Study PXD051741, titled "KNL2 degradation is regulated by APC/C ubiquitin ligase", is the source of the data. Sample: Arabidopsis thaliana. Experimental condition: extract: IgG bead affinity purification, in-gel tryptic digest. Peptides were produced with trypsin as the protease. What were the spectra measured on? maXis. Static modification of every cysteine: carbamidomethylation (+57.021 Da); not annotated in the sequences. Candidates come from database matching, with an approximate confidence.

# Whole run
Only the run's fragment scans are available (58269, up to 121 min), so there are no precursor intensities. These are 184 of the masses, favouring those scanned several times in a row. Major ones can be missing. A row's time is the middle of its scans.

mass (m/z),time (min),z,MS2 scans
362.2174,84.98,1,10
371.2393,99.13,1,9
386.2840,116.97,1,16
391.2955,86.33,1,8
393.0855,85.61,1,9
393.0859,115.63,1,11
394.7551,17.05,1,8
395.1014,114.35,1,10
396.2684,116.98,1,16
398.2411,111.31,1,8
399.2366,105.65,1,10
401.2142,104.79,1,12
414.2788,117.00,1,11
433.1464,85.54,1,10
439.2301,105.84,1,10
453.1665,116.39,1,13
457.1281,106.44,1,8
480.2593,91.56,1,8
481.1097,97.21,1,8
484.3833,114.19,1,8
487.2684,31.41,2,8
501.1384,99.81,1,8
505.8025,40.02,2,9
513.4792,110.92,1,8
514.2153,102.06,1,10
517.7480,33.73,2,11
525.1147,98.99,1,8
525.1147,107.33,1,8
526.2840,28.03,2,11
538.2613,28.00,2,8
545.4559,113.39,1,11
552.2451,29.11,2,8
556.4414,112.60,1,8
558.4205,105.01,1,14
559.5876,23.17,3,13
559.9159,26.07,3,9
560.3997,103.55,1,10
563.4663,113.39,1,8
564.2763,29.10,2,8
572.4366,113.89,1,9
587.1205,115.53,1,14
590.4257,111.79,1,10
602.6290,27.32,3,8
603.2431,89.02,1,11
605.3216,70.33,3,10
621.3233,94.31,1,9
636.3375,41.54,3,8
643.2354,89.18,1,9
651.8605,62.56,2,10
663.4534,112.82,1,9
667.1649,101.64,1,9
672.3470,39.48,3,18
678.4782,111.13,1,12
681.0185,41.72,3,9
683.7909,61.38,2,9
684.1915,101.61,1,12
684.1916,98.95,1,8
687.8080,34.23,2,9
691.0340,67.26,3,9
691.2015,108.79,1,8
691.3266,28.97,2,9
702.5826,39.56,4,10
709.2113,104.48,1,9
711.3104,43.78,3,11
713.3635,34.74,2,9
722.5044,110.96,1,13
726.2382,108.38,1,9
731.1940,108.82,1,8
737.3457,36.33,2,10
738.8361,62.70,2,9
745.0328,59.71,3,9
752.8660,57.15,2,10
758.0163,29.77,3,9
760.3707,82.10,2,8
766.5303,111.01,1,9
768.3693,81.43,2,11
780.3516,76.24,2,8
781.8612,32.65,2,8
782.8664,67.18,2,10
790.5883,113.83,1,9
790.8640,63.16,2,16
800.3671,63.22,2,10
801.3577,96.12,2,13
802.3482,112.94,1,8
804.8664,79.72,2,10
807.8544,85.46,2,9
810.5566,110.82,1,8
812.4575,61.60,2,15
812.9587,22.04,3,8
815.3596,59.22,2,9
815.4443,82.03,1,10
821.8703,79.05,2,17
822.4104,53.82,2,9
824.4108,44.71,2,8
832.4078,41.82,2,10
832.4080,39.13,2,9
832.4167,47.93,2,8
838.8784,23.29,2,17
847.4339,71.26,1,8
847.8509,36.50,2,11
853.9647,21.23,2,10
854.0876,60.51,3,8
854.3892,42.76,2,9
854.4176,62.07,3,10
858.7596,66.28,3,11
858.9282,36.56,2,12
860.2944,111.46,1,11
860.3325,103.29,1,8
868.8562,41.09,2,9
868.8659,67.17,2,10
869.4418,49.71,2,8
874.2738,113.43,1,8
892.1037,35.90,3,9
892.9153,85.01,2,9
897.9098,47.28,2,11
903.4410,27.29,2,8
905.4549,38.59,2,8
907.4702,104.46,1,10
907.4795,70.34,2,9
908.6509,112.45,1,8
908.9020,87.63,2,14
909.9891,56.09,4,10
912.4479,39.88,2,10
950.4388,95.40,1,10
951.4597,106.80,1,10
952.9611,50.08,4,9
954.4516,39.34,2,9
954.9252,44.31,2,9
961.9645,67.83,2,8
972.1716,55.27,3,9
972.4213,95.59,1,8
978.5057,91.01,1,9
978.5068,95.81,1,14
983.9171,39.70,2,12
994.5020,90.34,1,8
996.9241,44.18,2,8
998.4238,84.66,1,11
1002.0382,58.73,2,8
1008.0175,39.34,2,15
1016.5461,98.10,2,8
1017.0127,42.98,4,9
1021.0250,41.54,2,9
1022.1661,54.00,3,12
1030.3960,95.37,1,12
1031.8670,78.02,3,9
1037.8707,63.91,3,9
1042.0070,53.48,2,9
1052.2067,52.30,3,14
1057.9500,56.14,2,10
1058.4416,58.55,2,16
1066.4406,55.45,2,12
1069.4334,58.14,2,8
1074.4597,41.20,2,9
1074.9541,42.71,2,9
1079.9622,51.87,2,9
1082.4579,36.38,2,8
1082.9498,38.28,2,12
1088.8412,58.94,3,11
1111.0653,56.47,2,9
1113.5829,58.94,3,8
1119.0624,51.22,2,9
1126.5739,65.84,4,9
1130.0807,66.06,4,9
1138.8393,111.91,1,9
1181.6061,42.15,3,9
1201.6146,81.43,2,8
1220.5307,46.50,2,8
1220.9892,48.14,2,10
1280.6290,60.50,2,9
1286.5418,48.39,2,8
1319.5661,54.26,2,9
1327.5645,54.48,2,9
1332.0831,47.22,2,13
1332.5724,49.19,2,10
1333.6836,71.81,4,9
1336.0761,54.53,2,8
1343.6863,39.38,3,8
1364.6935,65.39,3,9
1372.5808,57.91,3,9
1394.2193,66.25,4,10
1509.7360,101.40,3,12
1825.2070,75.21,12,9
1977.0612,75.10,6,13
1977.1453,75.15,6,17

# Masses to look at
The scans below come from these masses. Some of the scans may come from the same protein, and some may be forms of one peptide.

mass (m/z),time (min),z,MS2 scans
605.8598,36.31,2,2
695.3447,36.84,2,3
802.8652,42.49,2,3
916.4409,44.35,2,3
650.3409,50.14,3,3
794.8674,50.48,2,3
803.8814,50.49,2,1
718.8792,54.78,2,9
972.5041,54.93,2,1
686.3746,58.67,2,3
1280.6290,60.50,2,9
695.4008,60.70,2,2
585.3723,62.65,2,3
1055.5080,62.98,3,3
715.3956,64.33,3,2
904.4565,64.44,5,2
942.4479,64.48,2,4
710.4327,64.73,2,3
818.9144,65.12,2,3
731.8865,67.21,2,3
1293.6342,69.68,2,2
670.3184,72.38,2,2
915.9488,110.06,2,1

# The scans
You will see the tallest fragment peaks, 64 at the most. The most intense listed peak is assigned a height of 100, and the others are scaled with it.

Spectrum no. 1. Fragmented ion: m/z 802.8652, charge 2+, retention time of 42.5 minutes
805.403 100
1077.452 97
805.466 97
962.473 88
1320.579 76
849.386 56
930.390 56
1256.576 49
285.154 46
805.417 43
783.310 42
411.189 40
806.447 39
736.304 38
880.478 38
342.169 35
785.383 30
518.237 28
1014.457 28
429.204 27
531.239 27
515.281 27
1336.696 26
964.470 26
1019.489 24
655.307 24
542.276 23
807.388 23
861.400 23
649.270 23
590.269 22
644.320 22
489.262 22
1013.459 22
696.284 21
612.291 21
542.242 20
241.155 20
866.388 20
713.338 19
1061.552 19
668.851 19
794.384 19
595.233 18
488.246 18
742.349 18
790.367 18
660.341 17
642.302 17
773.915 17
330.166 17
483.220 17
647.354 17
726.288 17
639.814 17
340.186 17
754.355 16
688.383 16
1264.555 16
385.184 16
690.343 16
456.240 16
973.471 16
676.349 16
Annotated peaks:
y5	595.233
y6	696.284
y7	783.310
y8	930.390
y9	1077.452
y12	1320.579
b3	285.154
b4	342.169
b5	429.204
y5-CH4SO	531.239
y8-CH4SO	866.388
y9-CH4SO	1013.459
y12-CH4SO	1256.576
b5-H2O	411.189
b8-NH3	805.403
int. FFST	483.220
Matches:
* NAVGSVFFSTM[Oxidation]EDGK - near certain
Protein: Phytyl ester synthase 1, chloroplastic (PES1, Q9ZVN2)

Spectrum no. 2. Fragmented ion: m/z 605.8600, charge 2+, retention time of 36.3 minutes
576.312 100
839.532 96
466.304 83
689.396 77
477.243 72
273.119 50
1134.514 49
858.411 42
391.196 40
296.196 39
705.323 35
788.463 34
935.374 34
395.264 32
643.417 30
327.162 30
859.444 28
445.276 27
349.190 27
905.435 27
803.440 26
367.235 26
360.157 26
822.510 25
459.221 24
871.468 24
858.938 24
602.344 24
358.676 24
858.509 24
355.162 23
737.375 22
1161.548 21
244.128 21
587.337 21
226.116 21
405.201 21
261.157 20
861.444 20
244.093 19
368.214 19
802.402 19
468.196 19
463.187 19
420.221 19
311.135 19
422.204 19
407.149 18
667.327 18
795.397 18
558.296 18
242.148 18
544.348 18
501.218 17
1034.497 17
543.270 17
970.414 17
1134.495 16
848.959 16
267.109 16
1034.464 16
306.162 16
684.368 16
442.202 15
Annotated peaks:
y2	261.157
y4	445.276
y5	544.348
y6	643.417
y8	839.532
b3	273.119
y2-NH3	244.128
y8-NH3	822.510
b4-NH3	355.162
Matches:
* SANVPVVVAINK - near certain
Protein: Translation initiation factor IF-2, mitochondrial (At4g11160, Q67ZW2)

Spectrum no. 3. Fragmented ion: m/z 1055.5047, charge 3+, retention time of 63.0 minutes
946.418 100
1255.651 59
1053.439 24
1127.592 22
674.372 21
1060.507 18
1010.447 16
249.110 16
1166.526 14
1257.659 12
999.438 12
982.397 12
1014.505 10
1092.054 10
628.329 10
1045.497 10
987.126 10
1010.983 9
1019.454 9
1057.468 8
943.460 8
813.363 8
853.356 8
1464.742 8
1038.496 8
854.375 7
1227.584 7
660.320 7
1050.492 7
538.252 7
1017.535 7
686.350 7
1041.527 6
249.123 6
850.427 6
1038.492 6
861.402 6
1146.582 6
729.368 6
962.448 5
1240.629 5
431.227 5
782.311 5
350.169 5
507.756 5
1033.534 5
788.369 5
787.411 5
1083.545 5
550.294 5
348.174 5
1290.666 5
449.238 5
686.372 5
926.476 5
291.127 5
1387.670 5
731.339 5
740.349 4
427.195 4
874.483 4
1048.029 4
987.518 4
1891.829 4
Annotated peaks:
y4	538.252
y6	782.311
y7	853.356
y8	982.397
y9	1053.439
y10	1166.526
y15++	854.375
y17++	1019.454
b6	686.372
b8	943.460
b9	1014.505
b9++	507.756
b10	1127.592
b11	1255.651
b11++	628.329
b12++	729.368
b14++	850.427
b19++	1092.054
b24++	1387.670
y16-H2O	1891.829
y16-H2O++	946.418
y17-H2O++	1010.447
b18-NH3++	1048.029
b19-NH3++	1083.545
Matches:
* KIEDSIEQAIQW[Oxidation]LEGNQLAEADEFEDK - very likely
Protein: Heat shock 70 kDa protein 1 (HSP70-1, P22953)

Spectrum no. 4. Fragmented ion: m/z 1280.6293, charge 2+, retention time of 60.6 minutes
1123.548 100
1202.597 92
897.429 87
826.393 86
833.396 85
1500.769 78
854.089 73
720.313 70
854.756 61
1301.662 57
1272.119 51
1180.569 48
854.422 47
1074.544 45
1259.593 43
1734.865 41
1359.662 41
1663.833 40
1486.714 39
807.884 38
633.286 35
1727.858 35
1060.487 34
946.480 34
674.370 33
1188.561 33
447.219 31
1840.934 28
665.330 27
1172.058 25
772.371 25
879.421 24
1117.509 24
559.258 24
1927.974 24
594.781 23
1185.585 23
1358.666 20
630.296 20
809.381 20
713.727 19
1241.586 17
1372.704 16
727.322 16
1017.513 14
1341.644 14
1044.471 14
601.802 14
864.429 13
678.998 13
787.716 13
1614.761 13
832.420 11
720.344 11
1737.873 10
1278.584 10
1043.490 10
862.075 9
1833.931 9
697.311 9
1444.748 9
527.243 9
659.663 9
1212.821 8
Annotated peaks:
y4	447.219
y6	633.286
y7	720.313
y8	833.396
y9	946.480
y10	1017.513
y11	1074.544
y12	1202.597
y13	1301.662
y14	1372.704
y16	1500.769
y17	1663.833
y17++	832.420
y18	1734.865
y19	1833.931
y23++	1123.548
y24++	1180.569
b5	527.243
b7	727.322
b8	826.393
b9	897.429
b10	1060.487
b11	1117.509
b12	1188.561
b13	1259.593
b14	1358.666
b15	1486.714
b17	1614.761
b18	1727.858
b19	1840.934
b20	1927.974
y12-NH3	1185.585
y24-NH3++	1172.058
b8-NH3	809.381
b9-H2O	879.421
b13-H2O	1241.586
b14-NH3	1341.644
precursor-NH3++	1272.119
Matches:
* SINPDEAVAYGAAVQGAILSGEGNEK - near certain
Protein: Heat shock 70 kDa protein 1 (HSP70-1, P22953)

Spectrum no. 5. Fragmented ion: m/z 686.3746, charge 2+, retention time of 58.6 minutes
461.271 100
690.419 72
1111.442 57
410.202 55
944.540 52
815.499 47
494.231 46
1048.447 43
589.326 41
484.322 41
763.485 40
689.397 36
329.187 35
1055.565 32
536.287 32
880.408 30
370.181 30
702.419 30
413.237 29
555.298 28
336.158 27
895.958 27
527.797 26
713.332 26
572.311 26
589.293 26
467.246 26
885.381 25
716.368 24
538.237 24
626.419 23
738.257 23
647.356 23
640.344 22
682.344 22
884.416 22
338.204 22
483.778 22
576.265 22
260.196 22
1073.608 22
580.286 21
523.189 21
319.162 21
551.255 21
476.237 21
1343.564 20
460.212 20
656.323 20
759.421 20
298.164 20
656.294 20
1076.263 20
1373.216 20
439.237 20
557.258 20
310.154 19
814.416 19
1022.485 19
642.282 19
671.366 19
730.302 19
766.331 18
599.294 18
Annotated peaks:
y4	461.271
y5	589.326
y6	702.419
y7	815.499
y8	944.540
b5	557.258
y5-NH3	572.311
y9-NH3	1055.565
y9-H2O++	527.797
b4-H2O	410.202
Matches:
* EGIQELIQNLSK - very likely
Protein: Mitochondrial proton/calcium exchanger protein (LETM2, F4IBH5)

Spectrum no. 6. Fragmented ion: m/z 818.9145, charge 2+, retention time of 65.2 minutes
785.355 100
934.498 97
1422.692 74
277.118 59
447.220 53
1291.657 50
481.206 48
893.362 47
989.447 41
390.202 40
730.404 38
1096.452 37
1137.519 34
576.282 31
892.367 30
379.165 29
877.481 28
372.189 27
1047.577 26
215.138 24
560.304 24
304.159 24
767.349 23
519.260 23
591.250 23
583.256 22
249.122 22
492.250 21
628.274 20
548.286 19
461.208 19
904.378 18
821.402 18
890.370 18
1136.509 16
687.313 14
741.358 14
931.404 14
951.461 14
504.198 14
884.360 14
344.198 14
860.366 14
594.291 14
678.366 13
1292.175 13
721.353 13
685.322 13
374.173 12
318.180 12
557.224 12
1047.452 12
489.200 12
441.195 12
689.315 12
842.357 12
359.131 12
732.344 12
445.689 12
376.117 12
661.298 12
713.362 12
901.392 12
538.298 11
Annotated peaks:
y3	390.202
y4	447.220
y5	560.304
y7	730.404
y8	877.481
y9	934.498
y10	1047.577
y12	1291.657
y13	1422.692
b2	215.138
b4	461.208
y3-H2O	372.189
b6-H2O	685.322
a3	318.180
int. MDE	376.117
int. IMDE	489.200
Matches:
* TIMDELGFGIIGENK - near certain
Protein: Outer envelope protein 64, mitochondrial (OM64, F4KCL7)

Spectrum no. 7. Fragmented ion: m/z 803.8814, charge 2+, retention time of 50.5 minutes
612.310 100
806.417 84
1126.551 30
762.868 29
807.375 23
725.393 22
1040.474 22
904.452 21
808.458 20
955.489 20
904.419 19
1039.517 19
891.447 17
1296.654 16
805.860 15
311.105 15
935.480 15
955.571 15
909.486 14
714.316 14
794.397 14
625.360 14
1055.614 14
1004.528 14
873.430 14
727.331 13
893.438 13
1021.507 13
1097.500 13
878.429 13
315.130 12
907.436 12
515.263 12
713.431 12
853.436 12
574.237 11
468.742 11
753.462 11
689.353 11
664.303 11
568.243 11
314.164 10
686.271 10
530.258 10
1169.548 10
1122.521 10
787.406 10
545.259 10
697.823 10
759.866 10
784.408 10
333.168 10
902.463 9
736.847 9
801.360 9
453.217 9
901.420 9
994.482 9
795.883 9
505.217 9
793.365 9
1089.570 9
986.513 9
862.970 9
Annotated peaks:
y9	1039.517
y10	1126.551
y12	1296.654
b2	311.105
b5	568.243
y9-H2O	1021.507
Matches:
* YM[Oxidation]GISPFGTDAYLR - toss-up
Protein: Mitochondrial proton/calcium exchanger protein (LETM2, F4IBH5), if the peptide is right

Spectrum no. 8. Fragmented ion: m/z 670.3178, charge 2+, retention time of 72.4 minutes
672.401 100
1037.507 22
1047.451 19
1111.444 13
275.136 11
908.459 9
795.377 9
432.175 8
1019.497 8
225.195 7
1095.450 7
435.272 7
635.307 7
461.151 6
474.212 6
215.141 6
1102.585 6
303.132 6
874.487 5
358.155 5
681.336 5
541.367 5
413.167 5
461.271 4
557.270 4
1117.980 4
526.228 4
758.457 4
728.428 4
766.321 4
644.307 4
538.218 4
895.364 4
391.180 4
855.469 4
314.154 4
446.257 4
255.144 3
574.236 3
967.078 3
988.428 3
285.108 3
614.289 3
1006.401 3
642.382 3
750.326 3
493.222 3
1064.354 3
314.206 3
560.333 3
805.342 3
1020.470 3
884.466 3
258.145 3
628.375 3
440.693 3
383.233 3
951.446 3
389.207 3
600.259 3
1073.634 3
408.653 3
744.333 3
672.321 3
Annotated peaks:
y3	435.272
y5	681.336
y6	795.377
y7	908.459
y8	1037.507
b2	303.132
b3	432.175
y8-H2O	1019.497
y8-NH3	1020.470
a2	275.136
Matches:
* [Delta:H(2)C(2)]-FEELNMDLFR - very likely
Protein: Heat shock 70 kDa protein 1 (HSP70-1, P22953) (or a close relative)

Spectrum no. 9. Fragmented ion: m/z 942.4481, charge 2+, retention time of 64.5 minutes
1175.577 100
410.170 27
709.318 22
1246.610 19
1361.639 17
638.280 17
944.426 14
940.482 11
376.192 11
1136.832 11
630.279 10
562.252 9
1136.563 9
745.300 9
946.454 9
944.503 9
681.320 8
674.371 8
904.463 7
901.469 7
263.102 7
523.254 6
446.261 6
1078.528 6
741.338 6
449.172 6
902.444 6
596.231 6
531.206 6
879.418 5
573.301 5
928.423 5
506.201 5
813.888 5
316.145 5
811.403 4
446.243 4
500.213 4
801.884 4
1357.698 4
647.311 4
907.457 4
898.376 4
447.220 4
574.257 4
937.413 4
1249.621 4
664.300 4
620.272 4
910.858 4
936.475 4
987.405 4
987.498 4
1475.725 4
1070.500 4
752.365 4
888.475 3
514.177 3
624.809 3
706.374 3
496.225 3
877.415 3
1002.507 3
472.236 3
Annotated peaks:
y4	446.261
y8	904.463
y10	1078.528
y11	1175.577
y12	1246.610
y13	1361.639
y13++	681.320
y15++	811.403
b2	263.102
b3	410.170
b4	523.254
b5	638.280
b6	709.318
b5-H2O	620.272
int. FLDA	447.220
Matches:
* FDFLDAPSSESLEDALK - near certain
Protein: Probable pre-mRNA-splicing factor ATP-dependent RNA helicase DEAH4 (At1g27900, Q93Y16)

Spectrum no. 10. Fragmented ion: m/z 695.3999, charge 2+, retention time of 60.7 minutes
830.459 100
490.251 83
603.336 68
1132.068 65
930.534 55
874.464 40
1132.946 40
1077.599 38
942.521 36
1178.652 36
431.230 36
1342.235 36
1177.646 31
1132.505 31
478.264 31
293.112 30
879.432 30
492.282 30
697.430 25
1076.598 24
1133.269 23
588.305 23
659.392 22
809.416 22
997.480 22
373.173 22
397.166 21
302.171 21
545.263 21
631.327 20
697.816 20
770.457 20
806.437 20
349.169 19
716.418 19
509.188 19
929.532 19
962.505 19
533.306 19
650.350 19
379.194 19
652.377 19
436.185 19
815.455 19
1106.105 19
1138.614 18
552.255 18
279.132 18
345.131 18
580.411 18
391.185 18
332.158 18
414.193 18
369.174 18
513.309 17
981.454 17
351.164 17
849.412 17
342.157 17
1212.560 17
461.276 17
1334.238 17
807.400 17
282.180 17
Annotated peaks:
y3	391.185
y4	490.251
y5	603.336
y6	716.418
y7	830.459
y8	929.532
y9	1076.598
y10	1177.646
b4	461.276
y3-H2O	373.173
y10 13C	1178.652
Matches:
* LVTFVNLIVDEK - near certain
Protein: Pentatricopeptide repeat-containing protein At5g46580, chloroplastic (At5g46580, Q9LS25)

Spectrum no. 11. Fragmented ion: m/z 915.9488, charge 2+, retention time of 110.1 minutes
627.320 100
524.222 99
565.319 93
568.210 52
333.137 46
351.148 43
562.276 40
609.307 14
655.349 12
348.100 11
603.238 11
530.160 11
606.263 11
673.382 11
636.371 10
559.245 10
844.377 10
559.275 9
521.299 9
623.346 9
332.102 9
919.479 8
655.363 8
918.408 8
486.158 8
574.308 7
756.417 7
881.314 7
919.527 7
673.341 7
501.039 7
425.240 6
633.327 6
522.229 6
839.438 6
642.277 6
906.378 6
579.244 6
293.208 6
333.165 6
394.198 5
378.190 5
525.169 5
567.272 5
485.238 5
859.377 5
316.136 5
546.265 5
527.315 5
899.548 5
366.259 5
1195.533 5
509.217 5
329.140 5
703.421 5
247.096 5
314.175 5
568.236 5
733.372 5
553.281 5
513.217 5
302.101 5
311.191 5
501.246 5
Annotated peaks: no ion series assigned
Matches: no confident match

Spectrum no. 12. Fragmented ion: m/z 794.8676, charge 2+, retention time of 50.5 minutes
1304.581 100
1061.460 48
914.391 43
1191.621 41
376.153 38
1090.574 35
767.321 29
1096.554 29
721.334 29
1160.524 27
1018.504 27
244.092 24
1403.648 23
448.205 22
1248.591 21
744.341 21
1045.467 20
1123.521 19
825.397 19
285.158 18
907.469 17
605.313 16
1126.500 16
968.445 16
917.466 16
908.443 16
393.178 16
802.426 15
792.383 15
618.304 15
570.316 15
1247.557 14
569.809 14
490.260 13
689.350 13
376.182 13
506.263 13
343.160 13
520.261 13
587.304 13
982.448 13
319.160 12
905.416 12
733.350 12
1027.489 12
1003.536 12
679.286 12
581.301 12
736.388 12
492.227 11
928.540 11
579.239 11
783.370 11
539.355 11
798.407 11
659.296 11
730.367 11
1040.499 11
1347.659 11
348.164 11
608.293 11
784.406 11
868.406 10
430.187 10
Relative to scan 1, this peptide measures about 16.00 Da lighter. Shared peaks include scan 1's b3. Shifted by that mass: that scan's y5 to 579.239, y7 to 767.321, y8 to 914.391, y9 to 1061.460, y12 to 1304.581.
Annotated peaks:
y3	319.160
y4	448.205
y5	579.239
y7	767.321
y8	914.391
y9	1061.460
y10	1160.524
y11	1247.557
y12	1304.581
y13	1403.648
b3	285.158
y4-H2O	430.187
b11-H2O	1123.521
Matches:
* NAVGSVFFSTMEDGK - near certain
Protein: Phytyl ester synthase 1, chloroplastic (PES1, Q9ZVN2)

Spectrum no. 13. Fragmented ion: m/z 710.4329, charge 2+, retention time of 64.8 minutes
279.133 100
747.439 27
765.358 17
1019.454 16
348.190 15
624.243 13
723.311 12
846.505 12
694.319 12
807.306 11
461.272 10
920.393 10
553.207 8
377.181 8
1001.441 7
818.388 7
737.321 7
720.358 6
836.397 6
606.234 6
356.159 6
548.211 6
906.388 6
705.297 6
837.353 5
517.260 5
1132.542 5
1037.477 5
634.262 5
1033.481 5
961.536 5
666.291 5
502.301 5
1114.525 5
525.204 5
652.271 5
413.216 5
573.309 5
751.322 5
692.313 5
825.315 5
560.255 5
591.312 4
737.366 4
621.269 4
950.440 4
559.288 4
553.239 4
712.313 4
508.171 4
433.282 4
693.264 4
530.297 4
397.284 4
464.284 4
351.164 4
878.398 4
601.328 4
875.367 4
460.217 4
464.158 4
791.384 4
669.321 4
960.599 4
Annotated peaks:
y4	464.284
y7	747.439
y8	846.505
b3	348.190
b4	461.272
a4	433.282
Matches:
* LYALLVPSVFVAK - very likely
Protein: CCAAT-binding factor domain-containing protein (C24_LOCUS7924, A0A5S9WZ01)

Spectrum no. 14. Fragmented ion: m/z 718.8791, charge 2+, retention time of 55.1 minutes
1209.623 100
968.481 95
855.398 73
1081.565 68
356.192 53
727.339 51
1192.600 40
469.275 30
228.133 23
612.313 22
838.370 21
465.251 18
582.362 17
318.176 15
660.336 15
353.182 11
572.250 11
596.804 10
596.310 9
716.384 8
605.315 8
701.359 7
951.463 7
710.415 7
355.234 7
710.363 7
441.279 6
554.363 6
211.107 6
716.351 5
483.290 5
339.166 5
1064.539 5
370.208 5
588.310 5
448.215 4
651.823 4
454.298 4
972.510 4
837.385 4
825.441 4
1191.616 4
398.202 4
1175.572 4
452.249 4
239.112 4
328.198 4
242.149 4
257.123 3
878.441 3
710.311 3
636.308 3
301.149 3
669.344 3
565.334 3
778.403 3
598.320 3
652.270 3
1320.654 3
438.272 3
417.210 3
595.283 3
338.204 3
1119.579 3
Annotated peaks:
y3	318.176
y5	612.313
y6	727.339
y7	855.398
y8	968.481
y9	1081.565
y10	1209.623
y10++	605.315
y11++	669.344
b2	228.133
b3	356.192
b4	469.275
b5	582.362
b6	710.415
b7	825.441
b8	972.510
b9	1119.579
y3-NH3	301.149
y4-NH3	448.215
y5-NH3	595.283
y6-NH3	710.311
y7-H2O	837.385
y7-NH3	838.370
y8-NH3	951.463
y9-NH3	1064.539
y10-H2O	1191.616
y10-NH3	1192.600
y10-H2O++	596.310
y10-NH3++	596.804
y11-NH3	1320.654
y11-H2O++	660.336
b2-NH3	211.107
b3-NH3	339.166
b4-NH3	452.249
b5-NH3	565.334
a3	328.198
a4	441.279
a5	554.363
precursor-NH3++	710.363
int. QL	242.149
int. QQ	257.123
int. QLL	355.234
int. QQL	370.208
int. QQLL	483.290
Matches:
* VQQLLQDFFNGK - near certain
Protein: Heat shock 70 kDa protein 1 (HSP70-1, P22953) (or a close relative)

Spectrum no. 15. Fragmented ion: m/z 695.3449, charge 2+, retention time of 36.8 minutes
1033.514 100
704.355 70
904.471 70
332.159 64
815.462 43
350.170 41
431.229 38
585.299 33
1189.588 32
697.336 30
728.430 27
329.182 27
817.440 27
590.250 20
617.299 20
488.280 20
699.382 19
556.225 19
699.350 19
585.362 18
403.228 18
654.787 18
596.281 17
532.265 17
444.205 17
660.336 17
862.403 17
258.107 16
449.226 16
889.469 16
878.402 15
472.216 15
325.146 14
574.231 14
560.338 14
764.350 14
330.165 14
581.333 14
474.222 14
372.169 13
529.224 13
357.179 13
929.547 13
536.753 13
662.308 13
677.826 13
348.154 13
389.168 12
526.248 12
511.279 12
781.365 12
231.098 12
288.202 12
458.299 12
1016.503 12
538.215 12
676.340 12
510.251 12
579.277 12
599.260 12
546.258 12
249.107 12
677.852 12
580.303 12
Annotated peaks:
y2	288.202
y4	488.280
y6	704.355
y7	817.440
y8	904.471
y9	1033.514
b3	258.107
b4	357.179
a4	329.182
int. ESL	330.165
Matches:
* AEGVESLSEAELR - near certain
Protein: Mitochondrial proton/calcium exchanger protein (LETM2, F4IBH5)

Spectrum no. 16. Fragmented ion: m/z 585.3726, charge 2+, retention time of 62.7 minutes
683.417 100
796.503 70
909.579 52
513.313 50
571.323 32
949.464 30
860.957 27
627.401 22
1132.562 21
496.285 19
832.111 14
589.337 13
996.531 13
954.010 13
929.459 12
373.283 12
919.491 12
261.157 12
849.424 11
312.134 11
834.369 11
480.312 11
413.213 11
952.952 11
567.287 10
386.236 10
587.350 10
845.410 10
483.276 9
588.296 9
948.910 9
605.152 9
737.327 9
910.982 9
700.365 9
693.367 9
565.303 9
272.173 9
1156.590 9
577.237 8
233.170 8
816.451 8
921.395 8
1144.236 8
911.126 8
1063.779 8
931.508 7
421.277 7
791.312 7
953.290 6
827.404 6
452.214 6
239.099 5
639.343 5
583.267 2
Annotated peaks:
y5	513.313
y7	683.417
y8	796.503
y9	909.579
b2	261.157
y5-NH3	496.285
Matches:
* LFLLGIGPALR - very likely
Protein: Mitochondrial proton/calcium exchanger protein (LETM2, F4IBH5)

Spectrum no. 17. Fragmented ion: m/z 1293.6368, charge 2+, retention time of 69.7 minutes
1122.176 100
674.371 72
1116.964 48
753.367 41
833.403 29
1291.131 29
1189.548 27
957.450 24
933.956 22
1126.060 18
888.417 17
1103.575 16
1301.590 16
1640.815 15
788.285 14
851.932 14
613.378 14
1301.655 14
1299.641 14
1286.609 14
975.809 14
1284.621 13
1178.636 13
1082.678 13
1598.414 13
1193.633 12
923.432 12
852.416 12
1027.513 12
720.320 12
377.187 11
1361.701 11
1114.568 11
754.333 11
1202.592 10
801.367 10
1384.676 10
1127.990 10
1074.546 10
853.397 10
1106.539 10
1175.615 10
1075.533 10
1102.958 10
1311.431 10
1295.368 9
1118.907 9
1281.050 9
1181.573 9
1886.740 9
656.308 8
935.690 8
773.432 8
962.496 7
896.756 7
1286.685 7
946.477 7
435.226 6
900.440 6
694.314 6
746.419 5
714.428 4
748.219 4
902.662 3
Annotated peaks:
y7	720.320
y8	833.403
y9	946.477
y11	1074.546
y12	1202.592
y13	1301.655
b8	852.416
b9	923.432
b14	1384.676
b17	1640.815
precursor-H2O++	1284.621
Matches:
* [Delta:H(2)C(2)]-SINPDEAVAYGAAVQGAILSGEGNEK - long shot
Protein: Heat shock 70 kDa protein 1 (HSP70-1, P22953), if the peptide is right

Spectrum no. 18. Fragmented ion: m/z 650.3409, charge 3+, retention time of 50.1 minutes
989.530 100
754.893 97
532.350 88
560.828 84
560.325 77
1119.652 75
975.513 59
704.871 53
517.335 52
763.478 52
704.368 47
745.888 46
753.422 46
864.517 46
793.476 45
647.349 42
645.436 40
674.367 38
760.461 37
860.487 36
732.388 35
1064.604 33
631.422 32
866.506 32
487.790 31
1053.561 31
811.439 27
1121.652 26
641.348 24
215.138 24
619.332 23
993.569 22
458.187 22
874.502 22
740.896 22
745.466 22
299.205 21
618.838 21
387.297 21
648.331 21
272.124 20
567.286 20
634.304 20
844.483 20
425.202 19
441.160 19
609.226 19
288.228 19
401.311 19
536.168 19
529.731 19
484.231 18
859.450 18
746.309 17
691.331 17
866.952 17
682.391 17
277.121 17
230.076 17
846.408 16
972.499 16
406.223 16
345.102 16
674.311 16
Annotated peaks:
y6	753.422
y7	866.506
y10	1119.652
y10++	560.325
y16-NH3++	866.952
y10++ 13C	560.828
Matches:
* AAGTNNDSVPGVLHDLLQK - toss-up
Protein: Microtubule-associated protein 70-3 (MAP70.3, Q9ZUA3), if the peptide is right

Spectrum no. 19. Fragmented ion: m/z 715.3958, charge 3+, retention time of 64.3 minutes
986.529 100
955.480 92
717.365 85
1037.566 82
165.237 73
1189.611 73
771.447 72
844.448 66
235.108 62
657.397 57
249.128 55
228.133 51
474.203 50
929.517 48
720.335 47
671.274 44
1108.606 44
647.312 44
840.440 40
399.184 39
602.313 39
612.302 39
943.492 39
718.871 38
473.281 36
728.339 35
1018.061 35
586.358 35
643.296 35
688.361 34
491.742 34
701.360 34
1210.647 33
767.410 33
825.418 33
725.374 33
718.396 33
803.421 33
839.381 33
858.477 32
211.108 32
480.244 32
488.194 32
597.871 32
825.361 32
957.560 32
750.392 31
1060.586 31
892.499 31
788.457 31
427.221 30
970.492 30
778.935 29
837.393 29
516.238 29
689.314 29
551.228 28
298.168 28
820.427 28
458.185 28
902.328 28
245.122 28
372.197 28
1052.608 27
Annotated peaks:
y4	473.281
y5	586.358
y6	657.397
y7	771.447
y8	858.477
y9	929.517
y10	986.529
y13-NH3	1210.647
y20-NH3++	943.492
Matches:
* LAGVGVVSSFAAVGASNALNIAR - toss-up
* LAGVGVVSSFAAVGASNALNLAR - toss-up
Leucine and isoleucine cannot be told apart here.
Protein: Protein RETICULATA-RELATED 6, chloroplastic (RER6, Q8RWG3)

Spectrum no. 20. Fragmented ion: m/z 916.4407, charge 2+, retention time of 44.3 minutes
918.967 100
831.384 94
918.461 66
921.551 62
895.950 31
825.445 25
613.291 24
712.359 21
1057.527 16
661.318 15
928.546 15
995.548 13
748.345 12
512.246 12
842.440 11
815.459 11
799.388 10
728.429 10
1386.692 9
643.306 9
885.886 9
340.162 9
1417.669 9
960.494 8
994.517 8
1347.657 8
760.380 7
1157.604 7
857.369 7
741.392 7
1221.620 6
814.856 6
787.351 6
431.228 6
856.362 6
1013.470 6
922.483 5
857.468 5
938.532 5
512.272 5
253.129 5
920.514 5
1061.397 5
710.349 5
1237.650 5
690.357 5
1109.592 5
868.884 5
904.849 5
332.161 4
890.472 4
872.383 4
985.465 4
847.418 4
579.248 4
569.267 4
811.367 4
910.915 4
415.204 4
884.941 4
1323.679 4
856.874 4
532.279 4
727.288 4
Annotated peaks:
y6	748.345
y7	847.418
y8	960.494
y13	1417.669
y15++	831.384
b4	415.204
b9	872.383
b10	985.465
y15-CH4SO++	799.388
Matches:
* GLPM[Oxidation]AGDDVIVVESEER - very likely
Protein: Translation initiation factor IF-2, mitochondrial (At4g11160, Q67ZW2)

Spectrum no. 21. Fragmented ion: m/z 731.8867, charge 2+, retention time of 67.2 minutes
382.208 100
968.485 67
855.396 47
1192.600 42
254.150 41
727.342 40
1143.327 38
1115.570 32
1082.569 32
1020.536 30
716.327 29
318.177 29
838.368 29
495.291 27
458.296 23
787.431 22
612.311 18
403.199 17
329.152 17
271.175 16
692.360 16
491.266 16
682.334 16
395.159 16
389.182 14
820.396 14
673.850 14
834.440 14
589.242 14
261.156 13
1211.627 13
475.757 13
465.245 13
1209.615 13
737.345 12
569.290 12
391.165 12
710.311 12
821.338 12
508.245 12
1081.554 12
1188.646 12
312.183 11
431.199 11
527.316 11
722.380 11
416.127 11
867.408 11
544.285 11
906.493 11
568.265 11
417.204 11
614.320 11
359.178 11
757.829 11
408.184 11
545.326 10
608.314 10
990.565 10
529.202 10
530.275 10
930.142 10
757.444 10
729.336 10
Relative to scan 14, the neutral mass is about 26.02 Da heavier. Recurring here: scan 14's y3, y5, y6, y7, y8, y9 and y10. Shifted by that mass: scan 14's b2 to 254.150, b3 to 382.208, b4 to 495.291.
Annotated peaks:
y3	318.177
y4	465.245
y5	612.311
y6	727.342
y7	855.396
y8	968.485
y9	1081.554
y10	1209.615
b2	254.150
b3	382.208
b4	495.291
y6-NH3	710.311
y7-NH3	838.368
y10-NH3	1192.600
b7-NH3	834.440
Matches:
* [Delta:H(2)C(2)]-VQQLLQDFFNGK - very likely
Protein: Heat shock 70 kDa protein 1 (HSP70-1, P22953) (or a close relative)

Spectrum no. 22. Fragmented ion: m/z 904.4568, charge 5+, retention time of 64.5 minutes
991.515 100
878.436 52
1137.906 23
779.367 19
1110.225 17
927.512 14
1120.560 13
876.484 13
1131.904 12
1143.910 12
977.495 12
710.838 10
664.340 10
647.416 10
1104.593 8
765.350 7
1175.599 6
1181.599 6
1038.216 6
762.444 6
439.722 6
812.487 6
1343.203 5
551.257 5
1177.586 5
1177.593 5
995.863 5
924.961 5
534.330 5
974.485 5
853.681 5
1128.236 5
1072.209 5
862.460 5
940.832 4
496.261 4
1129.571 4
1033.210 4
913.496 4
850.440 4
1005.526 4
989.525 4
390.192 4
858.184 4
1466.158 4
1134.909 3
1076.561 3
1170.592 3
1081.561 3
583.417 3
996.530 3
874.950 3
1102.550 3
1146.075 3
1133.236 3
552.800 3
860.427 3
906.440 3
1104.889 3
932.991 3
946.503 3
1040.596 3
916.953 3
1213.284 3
Annotated peaks:
y6	779.367
y8	991.515
y8++	496.261
y9	1120.560
y8-CH4SO	927.512
y8-NH3	974.485
y9-H2O	1102.550
Matches:
* ILLSGTLFQNNFCEYFNTLCLARPKFIHEVLM[Oxidation]ELDQK - toss-up
Protein: SNF2 domain-containing protein CLASSY 2 (CLSY2, F4K493), if the peptide is right

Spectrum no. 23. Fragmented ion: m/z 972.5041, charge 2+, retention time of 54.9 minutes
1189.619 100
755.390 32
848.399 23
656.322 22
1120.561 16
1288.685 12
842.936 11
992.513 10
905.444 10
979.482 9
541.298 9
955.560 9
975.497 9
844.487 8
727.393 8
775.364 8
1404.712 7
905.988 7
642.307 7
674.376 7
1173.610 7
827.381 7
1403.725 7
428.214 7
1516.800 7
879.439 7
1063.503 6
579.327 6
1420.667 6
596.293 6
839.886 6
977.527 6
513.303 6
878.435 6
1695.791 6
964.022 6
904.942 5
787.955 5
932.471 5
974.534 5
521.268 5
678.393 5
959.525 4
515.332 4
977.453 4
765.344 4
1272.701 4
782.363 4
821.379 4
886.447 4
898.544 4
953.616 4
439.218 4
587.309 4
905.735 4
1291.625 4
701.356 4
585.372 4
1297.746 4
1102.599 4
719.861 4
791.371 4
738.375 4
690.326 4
Annotated peaks:
y5	579.327
y6	678.393
y9	979.482
y11	1189.619
y12	1288.685
y13	1403.725
y14	1516.800
b4	428.214
b5	541.298
b6	656.322
b7	755.390
y8-NH3	905.444
b7-NH3	738.375
b14-H2O	1404.712
a5	513.303
Matches:
* VAQELDVPLGEDVGYAIR - very likely
Protein: Probable pre-mRNA-splicing factor ATP-dependent RNA helicase DEAH4 (At1g27900, Q93Y16)

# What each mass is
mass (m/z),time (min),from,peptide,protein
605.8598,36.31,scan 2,SANVPVVVAINK,"Translation initiation factor IF-2, mitochondrial (Q67ZW2)"
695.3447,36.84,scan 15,AEGVESLSEAELR,LETM2
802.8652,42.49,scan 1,NAVGSVFFSTM[Oxidation]EDGK,PES1
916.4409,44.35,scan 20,GLPM[Oxidation]AGDDVIVVESEER,"Translation initiation factor IF-2, mitochondrial (Q67ZW2)"
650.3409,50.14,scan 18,AAGTNNDSVPGVLHDLLQK (uncertain),"MAP70.3, if the peptide is right"
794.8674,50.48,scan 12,NAVGSVFFSTMEDGK,PES1
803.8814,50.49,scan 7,YM[Oxidation]GISPFGTDAYLR (uncertain),"LETM2, if the peptide is right"
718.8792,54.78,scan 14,VQQLLQDFFNGK,HSP70-1 (or a close relative)
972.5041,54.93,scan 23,VAQELDVPLGEDVGYAIR,At1g27900
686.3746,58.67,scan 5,EGIQELIQNLSK,LETM2
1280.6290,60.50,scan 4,SINPDEAVAYGAAVQGAILSGEGNEK,HSP70-1
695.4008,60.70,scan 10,LVTFVNLIVDEK,At5g46580
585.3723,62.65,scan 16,LFLLGIGPALR,LETM2
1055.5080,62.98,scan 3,KIEDSIEQAIQW[Oxidation]LEGNQLAEADEFEDK,HSP70-1
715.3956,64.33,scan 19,LAGVGVVSSFAAVGASNALNIAR (I or L uncertain),RER6
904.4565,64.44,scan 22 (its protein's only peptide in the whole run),ILLSGTLFQNNFCEYFNTLCLARPKFIHEVLM[Oxidation]ELDQK (uncertain),"CLSY2, if the peptide is right (rests on one peptide)"
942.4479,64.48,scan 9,FDFLDAPSSESLEDALK,At1g27900
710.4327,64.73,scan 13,LYALLVPSVFVAK,CCAAT-binding factor domain-containing protein (A0A5S9WZ01)
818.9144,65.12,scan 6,TIMDELGFGIIGENK,OM64
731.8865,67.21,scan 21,[Delta:H(2)C(2)]-VQQLLQDFFNGK,HSP70-1 (or a close relative)
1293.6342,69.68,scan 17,[Delta:H(2)C(2)]-SINPDEAVAYGAAVQGAILSGEGNEK (only a guess),"HSP70-1, if the peptide is right"
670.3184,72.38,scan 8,[Delta:H(2)C(2)]-FEELNMDLFR,HSP70-1 (or a close relative)
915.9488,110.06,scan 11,unknown,-

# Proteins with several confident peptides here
- Scans 2 and 20: 2 peptides of Translation initiation factor IF-2, mitochondrial (At4g11160, Q67ZW2). These scans cover residues 318-329 and 463-479 of its 743 residues.
- Scans 3, 4, 8, 14 and 21: 4 peptides of Heat shock 70 kDa protein 1 (HSP70-1, P22953). These scans cover residues 308-317, 352-363, 368-393 and 575-601 of its 651 residues. 2 of the peptides could also come from a close relative. Scan 17 may belong here too.
- Scans 5, 15 and 16: 3 peptides of Mitochondrial proton/calcium exchanger protein (LETM2, F4IBH5). These scans cover residues 156-166, 397-409 and 692-703 of its 736 residues. Scan 7 may belong here too.
- Scans 9 and 23: 2 peptides of Probable pre-mRNA-splicing factor ATP-dependent RNA helicase DEAH4 (At1g27900, Q93Y16). These scans cover residues 69-86 and 386-402 of its 700 residues.